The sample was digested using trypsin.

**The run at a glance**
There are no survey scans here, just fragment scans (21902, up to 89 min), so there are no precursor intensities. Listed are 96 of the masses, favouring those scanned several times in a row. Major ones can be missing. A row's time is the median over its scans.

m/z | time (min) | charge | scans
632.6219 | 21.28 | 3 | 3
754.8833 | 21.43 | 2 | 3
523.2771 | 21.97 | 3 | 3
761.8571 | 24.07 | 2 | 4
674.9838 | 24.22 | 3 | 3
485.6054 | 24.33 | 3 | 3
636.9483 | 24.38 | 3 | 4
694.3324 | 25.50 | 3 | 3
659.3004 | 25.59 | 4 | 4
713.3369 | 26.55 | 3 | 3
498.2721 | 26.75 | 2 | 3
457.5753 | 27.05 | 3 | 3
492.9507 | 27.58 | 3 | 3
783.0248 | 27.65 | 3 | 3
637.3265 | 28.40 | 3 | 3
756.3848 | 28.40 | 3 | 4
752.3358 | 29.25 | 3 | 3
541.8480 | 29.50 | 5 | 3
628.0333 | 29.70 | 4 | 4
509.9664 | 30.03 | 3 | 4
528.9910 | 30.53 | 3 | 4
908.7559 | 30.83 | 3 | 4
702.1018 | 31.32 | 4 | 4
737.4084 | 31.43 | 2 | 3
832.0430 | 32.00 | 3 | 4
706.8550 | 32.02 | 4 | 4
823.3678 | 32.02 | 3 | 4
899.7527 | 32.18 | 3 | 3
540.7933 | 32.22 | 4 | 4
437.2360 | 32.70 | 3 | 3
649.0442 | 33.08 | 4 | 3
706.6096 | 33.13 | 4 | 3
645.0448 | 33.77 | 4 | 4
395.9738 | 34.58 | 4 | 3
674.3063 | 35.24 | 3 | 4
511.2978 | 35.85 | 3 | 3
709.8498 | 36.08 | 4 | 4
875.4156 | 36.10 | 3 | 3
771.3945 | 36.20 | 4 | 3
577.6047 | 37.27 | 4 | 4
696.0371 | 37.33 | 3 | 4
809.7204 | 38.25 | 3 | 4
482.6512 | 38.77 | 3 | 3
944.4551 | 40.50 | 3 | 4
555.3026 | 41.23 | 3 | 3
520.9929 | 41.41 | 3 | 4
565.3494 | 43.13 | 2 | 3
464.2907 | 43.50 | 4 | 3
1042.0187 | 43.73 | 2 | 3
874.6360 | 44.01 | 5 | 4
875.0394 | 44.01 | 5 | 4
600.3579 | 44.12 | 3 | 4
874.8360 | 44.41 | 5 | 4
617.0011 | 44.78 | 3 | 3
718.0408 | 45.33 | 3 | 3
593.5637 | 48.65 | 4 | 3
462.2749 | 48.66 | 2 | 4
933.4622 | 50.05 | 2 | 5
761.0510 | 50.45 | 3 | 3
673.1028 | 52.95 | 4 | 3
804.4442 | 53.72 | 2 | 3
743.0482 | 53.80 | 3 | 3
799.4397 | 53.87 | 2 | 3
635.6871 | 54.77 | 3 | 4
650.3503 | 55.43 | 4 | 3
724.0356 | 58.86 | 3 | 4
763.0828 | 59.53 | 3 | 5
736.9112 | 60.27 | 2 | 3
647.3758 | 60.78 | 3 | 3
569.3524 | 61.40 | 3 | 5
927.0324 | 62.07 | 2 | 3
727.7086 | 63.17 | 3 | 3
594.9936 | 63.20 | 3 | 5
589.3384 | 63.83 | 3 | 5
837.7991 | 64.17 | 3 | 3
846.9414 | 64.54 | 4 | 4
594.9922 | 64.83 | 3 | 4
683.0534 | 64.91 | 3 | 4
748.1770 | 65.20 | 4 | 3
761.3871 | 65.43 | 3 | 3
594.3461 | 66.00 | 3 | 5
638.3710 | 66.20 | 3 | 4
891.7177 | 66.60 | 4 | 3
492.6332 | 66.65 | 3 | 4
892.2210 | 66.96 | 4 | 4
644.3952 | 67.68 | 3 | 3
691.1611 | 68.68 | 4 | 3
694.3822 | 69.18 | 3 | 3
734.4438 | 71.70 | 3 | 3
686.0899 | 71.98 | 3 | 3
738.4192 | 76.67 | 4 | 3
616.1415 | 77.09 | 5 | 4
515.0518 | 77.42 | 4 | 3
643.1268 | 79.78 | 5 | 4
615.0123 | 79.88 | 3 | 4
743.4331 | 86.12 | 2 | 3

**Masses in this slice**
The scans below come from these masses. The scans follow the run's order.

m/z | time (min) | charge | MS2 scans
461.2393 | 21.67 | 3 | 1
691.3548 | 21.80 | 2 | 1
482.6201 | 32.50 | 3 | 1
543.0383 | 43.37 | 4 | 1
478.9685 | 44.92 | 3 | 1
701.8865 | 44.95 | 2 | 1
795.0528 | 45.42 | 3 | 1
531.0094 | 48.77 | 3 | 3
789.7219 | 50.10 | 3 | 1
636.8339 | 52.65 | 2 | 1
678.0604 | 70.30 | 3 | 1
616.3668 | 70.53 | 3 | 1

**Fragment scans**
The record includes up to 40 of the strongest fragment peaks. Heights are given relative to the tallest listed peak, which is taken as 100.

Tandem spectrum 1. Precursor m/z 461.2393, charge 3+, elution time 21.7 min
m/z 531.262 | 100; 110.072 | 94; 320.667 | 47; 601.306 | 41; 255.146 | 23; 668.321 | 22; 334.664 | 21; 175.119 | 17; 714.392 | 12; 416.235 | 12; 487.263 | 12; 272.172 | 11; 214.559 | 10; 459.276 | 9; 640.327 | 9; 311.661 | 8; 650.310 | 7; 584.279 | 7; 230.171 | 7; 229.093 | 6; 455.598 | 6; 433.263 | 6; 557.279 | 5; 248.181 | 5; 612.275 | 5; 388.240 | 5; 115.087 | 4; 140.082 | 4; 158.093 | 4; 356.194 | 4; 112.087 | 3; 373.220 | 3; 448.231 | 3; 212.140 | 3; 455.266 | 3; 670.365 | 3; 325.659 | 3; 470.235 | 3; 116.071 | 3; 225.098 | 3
Assignment: [TMT6plex]-GEDHINNTPR
Certainty: 99%
Alternative assignments: none close
Labelled peaks:
531.262 → b3
110.072 → imm. H
601.306 → y5
255.146 → y2-NH3
668.321 → b4
334.664 → b4++
175.119 → y1
714.392 → y6
416.235 → b2
487.263 → y4
272.172 → y2
640.327 → a4
650.310 → b4-H2O
584.279 → y5-NH3
230.171 → whole tag
229.093 → int. NN
388.240 → a2
158.093 → y1-NH3
356.194 → y3-NH3
112.087 → imm. R-NH3
373.220 → y3
448.231 → b6++
325.659 → b4-H2O++
470.235 → y4-NH3

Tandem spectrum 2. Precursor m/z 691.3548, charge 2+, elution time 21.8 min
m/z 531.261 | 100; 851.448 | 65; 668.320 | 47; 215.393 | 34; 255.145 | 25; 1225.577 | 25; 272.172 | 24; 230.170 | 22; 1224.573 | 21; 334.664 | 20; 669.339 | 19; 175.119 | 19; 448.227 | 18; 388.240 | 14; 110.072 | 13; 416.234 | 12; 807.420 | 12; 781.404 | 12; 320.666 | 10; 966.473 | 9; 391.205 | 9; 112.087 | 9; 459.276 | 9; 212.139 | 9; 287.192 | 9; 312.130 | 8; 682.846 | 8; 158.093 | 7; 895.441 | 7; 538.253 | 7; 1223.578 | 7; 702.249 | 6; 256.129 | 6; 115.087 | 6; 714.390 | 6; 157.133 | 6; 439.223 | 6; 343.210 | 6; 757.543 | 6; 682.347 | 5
The same neutral mass as scan 1, in a different charge state and at about the same time. The peaks in common include scan 1's b2, b3, b4, b6++, y1, y2 and y6.
Assignment: [TMT6plex]-GEDHINNTPR
Certainty: 99%
Alternative assignments: none close
Labelled peaks:
531.261 → b3
851.448 → y7
668.320 → b4
255.145 → y2-NH3
272.172 → y2
230.170 → whole tag
175.119 → y1
448.227 → b6++
388.240 → a2
110.072 → imm. H
416.234 → b2
781.404 → b5
966.473 → y8
391.205 → b5++
112.087 → imm. R-NH3
287.192 → b1
682.846 → precursor-NH3++
158.093 → y1-NH3
895.441 → b6
714.390 → y6
439.223 → b6-H2O++
682.347 → precursor-H2O++

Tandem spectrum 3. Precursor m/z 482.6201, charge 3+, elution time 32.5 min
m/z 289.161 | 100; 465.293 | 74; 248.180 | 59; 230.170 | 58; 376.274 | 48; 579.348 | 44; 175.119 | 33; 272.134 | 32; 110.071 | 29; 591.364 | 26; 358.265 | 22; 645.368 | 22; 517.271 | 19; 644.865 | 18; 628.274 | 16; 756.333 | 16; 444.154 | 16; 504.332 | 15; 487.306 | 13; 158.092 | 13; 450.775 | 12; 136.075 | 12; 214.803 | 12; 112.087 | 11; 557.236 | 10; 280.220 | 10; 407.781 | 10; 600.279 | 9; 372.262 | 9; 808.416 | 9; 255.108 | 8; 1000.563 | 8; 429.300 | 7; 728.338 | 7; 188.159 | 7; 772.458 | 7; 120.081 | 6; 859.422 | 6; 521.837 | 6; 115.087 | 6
Assignment: [TMT6plex]-K[TMT6plex]GVADLDNR
Certainty: 99%
Alternative assignments: none close
Labelled peaks:
289.161 → y2
465.293 → b5++
230.170 → whole tag
579.348 → b7++
175.119 → y1
272.134 → y2-NH3
517.271 → y4
158.092 → y1-NH3
112.087 → imm. R-NH3
407.781 → b4++
372.262 → b3++
859.422 → y8
521.837 → b6++

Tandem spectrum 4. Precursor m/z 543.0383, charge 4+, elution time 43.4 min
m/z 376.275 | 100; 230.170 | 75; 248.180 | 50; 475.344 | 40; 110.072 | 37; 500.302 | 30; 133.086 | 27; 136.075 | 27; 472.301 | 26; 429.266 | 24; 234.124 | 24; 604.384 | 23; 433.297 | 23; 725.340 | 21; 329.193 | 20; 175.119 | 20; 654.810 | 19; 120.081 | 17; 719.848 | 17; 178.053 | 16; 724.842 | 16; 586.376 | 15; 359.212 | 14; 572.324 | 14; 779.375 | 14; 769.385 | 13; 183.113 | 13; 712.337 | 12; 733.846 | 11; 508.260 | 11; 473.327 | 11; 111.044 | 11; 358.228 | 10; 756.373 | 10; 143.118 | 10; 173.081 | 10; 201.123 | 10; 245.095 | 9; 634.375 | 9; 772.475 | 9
Assignment: [TMT6plex]-YDSTHGRFDGTVEVK[TMT6plex]
Certainty: 90%
Alternative assignments: none close
Labelled peaks:
376.275 → y1
230.170 → whole tag
475.344 → y2
110.072 → imm. H
136.075 → imm. Y
604.384 → y3
725.340 → b11-H2O++ M+1
654.810 → b9++
120.081 → imm. F
724.842 → b11-H2O++
586.376 → y3-H2O
733.846 → b11++
508.260 → b2

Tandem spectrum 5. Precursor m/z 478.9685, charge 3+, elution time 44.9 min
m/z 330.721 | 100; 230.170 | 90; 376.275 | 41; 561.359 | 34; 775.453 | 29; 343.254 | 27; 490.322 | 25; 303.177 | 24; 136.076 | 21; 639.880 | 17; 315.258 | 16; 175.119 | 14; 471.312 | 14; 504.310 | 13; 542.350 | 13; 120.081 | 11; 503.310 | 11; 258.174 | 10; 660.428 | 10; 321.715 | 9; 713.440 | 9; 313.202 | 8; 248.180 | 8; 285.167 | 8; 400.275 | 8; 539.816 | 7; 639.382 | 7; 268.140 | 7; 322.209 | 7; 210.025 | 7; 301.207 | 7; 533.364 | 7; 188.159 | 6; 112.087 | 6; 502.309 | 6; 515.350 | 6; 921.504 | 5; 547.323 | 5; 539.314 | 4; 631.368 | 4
Assignment: [TMT6plex]-LFAVDQRK[TMT6plex]
Certainty: 90%
Alternative assignments: none close
Labelled peaks:
330.721 → y3++
230.170 → whole tag
376.275 → y1
561.359 → b3
775.453 → b5
343.254 → b1
490.322 → b2
315.258 → a1
120.081 → imm. F
660.428 → b4
285.167 → int. QR
322.209 → y3-NH3++
533.364 → a3
112.087 → imm. R-NH3
515.350 → y2-NH3

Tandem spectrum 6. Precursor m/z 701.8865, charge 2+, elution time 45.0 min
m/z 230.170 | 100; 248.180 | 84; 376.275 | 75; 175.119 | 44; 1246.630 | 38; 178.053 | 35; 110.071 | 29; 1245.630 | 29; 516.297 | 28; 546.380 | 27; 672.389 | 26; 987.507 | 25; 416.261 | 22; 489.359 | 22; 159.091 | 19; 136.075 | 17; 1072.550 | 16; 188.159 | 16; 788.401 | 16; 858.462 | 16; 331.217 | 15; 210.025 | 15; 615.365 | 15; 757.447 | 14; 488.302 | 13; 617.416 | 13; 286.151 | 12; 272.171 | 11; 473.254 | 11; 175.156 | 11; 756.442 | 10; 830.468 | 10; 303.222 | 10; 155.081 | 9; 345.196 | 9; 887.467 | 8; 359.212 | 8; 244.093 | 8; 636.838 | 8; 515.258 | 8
Assignment: [TMT6plex]-TGQVGWELQR
Certainty: 99%
Alternative assignments: none close
Labelled peaks:
230.170 → whole tag
175.119 → y1
516.297 → b3
672.389 → b5
987.507 → b7
416.261 → y3
159.091 → imm. W
1072.550 → y9
788.401 → y6
858.462 → b6
331.217 → b1
615.365 → b4
488.302 → a3
286.151 → y2-NH3
830.468 → a6
303.222 → a1
887.467 → y7

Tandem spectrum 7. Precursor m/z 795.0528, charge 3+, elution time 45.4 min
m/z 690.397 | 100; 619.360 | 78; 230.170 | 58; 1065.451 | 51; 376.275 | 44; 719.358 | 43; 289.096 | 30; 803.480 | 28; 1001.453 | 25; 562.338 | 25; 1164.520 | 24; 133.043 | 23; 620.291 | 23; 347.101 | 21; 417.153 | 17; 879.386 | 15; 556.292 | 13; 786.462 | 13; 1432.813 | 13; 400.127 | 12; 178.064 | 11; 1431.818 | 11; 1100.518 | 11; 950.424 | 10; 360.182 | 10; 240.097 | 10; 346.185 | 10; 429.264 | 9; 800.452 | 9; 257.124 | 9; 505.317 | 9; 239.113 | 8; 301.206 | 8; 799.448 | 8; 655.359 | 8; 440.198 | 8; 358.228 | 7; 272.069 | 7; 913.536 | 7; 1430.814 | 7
Assignment: [TMT6plex]-QM[Oxidation]DVC[Carbamidomethyl]ADVC[Carbamidomethyl]QQIAGGEK[TMT6plex]
Certainty: 99%
Alternative assignments: none close
Labelled peaks:
690.397 → y5
619.360 → y4
230.170 → whole tag
1065.451 → b7
376.275 → y1
719.358 → b4
289.096 → int. C[Carbamidomethyl]Q
803.480 → y6
1001.453 → b7-CH4SO
562.338 → y3
1164.520 → b8
133.043 → imm. C(cam)
620.291 → b3
347.101 → int. C[Carbamidomethyl]AD
417.153 → int. C[Carbamidomethyl]QQ
879.386 → b5
556.292 → b3-CH4SO
1100.518 → b8-CH4SO
950.424 → b6
257.124 → int. QQ
505.317 → y2
655.359 → b4-CH4SO
358.228 → b1
913.536 → y7-H2O

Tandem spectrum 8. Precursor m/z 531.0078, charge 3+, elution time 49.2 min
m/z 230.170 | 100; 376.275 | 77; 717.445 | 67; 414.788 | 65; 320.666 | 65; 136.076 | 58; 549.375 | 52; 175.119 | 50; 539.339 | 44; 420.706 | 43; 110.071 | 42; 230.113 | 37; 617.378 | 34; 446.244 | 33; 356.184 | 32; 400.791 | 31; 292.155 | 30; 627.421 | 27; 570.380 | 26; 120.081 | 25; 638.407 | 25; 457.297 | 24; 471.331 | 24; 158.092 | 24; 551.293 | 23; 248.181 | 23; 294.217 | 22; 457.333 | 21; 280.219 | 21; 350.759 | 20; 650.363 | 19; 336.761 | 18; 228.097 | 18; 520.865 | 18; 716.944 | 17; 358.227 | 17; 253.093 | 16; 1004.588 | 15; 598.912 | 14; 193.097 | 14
Assignment: [TMT6plex]-K[TMT6plex]LQLVGVGYR
Certainty: 99%
Alternative assignments: none close
Labelled peaks:
230.170 → whole tag
414.788 → b3++
136.076 → imm. Y
549.375 → b6++
175.119 → y1
627.421 → b8++
471.331 → b4++
158.092 → y1-NH3
551.293 → y5
294.217 → b1++
350.759 → b2++
650.363 → y6
520.865 → b5++
1004.588 → y9
598.912 → b7++

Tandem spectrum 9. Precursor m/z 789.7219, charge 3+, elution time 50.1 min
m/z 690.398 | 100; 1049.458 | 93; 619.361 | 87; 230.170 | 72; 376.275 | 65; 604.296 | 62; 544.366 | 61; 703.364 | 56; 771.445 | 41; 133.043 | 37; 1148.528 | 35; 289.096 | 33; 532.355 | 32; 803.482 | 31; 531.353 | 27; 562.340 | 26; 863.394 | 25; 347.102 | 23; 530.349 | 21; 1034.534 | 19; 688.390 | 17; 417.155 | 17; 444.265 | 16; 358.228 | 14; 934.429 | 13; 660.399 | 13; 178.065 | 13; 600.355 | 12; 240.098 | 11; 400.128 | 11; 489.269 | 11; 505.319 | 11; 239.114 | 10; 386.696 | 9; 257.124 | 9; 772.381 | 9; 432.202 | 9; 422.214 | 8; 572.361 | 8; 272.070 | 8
Compared with scan 7, the neutral mass is about 15.99 Da lighter. Shared peaks include that scan's b1, y1, y2, y3, y4, y5 and y6. Shifted by that mass: scan 7's b3 to 604.296, b4 to 703.364, b5 to 863.394, b6 to 934.429, b7 to 1049.458.
Assignment: [TMT6plex]-QMDVC[Carbamidomethyl]ADVC[Carbamidomethyl]QQIAGGEK[TMT6plex]
Certainty: 99%
Alternative assignments: none close
Labelled peaks:
690.398 → y5
1049.458 → b7
619.361 → y4
230.170 → whole tag
376.275 → y1
604.296 → b3
703.364 → b4
133.043 → imm. C(cam)
1148.528 → b8
289.096 → int. C[Carbamidomethyl]Q
803.482 → y6
562.340 → y3
863.394 → b5
347.102 → int. C[Carbamidomethyl]AD
417.155 → int. C[Carbamidomethyl]QQ
358.228 → b1
934.429 → b6
489.269 → b2
505.319 → y2
257.124 → int. QQ

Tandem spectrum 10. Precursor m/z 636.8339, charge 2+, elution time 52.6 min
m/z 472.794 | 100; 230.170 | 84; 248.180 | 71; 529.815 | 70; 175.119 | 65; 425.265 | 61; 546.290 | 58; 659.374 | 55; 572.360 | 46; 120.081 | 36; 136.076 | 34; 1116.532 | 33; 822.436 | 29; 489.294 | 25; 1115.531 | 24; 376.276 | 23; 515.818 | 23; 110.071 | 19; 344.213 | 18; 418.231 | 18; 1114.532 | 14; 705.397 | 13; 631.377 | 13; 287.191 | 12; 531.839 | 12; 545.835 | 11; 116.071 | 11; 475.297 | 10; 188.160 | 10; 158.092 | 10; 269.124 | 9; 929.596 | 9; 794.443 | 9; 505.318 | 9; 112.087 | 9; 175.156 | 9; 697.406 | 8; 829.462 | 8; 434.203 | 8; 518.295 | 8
Assignment: [TMT6plex]-GMQLYFER
Certainty: 99%
Alternative assignments: none close
Labelled peaks:
230.170 → whole tag
175.119 → y1
546.290 → b3
659.374 → b4
120.081 → imm. F
136.076 → imm. Y
822.436 → b5
418.231 → b2
631.377 → a4
287.191 → b1
158.092 → y1-NH3
794.443 → a5
112.087 → imm. R-NH3
434.203 → y3-NH3
518.295 → a3

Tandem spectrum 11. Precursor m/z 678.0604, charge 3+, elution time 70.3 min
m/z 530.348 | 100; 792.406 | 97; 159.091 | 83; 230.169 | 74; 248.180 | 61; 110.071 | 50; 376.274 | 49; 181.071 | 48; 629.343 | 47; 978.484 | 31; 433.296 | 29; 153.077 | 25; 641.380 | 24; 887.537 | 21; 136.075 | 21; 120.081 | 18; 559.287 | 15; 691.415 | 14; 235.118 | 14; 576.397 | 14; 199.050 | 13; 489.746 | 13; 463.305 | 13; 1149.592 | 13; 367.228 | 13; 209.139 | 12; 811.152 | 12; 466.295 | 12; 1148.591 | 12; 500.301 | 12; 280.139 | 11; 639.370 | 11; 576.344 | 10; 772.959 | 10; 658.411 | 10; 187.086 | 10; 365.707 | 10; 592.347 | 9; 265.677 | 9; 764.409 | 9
Assignment: [TMT6plex]-GNVEYWVALIQPGK[TMT6plex]
Certainty: 99%
Alternative assignments: none close
Labelled peaks:
530.348 → y3
792.406 → b5
159.091 → imm. W
230.169 → whole tag
376.274 → y1
629.343 → b4
978.484 → b6
433.296 → y2
641.380 → y4-NH3
136.075 → imm. Y
1149.592 → b8 M+1
1148.591 → b8
500.301 → b3
658.411 → y4
265.677 → y3++
764.409 → a5

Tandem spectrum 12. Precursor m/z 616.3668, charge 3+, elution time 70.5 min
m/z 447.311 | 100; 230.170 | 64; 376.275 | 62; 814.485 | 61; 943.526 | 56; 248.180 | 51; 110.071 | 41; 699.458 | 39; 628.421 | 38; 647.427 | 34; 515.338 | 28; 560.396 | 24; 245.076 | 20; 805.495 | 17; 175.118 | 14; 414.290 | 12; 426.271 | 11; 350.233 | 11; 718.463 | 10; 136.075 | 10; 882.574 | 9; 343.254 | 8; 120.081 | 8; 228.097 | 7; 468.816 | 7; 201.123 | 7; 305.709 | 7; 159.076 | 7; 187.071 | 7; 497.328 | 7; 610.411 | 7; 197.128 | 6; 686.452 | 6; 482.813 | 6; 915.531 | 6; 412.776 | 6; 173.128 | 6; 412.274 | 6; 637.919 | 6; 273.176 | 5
Assignment: [TMT6plex]-LATLADEVSASLAK[TMT6plex]
Certainty: 99%
Alternative assignments: none close
Labelled peaks:
447.311 → y2
230.170 → whole tag
376.275 → y1
814.485 → b6
943.526 → b7
699.458 → b5
628.421 → b4
647.427 → y4
515.338 → b3
560.396 → y3
245.076 → int. DE
805.495 → y6
414.290 → b2
718.463 → y5
343.254 → b1
201.123 → int. SL
159.076 → int. SA
187.071 → int. AD
497.328 → b3-H2O
610.411 → b4-H2O
915.531 → a7
173.128 → int. SL-CO

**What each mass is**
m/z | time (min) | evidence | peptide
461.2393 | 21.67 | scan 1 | [TMT6plex]-GEDHINNTPR
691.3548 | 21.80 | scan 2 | [TMT6plex]-GEDHINNTPR
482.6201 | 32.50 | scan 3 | [TMT6plex]-K[TMT6plex]GVADLDNR
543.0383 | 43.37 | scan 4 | [TMT6plex]-YDSTHGRFDGTVEVK[TMT6plex]
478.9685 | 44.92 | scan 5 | [TMT6plex]-LFAVDQRK[TMT6plex]
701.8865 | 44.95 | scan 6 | [TMT6plex]-TGQVGWELQR
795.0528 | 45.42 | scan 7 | [TMT6plex]-QM[Oxidation]DVC[Carbamidomethyl]ADVC[Carbamidomethyl]QQIAGGEK[TMT6plex]
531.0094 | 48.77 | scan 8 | [TMT6plex]-K[TMT6plex]LQLVGVGYR
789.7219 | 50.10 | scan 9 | [TMT6plex]-QMDVC[Carbamidomethyl]ADVC[Carbamidomethyl]QQIAGGEK[TMT6plex]
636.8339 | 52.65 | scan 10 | [TMT6plex]-GMQLYFER
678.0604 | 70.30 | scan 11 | [TMT6plex]-GNVEYWVALIQPGK[TMT6plex]
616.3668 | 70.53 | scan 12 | [TMT6plex]-LATLADEVSASLAK[TMT6plex]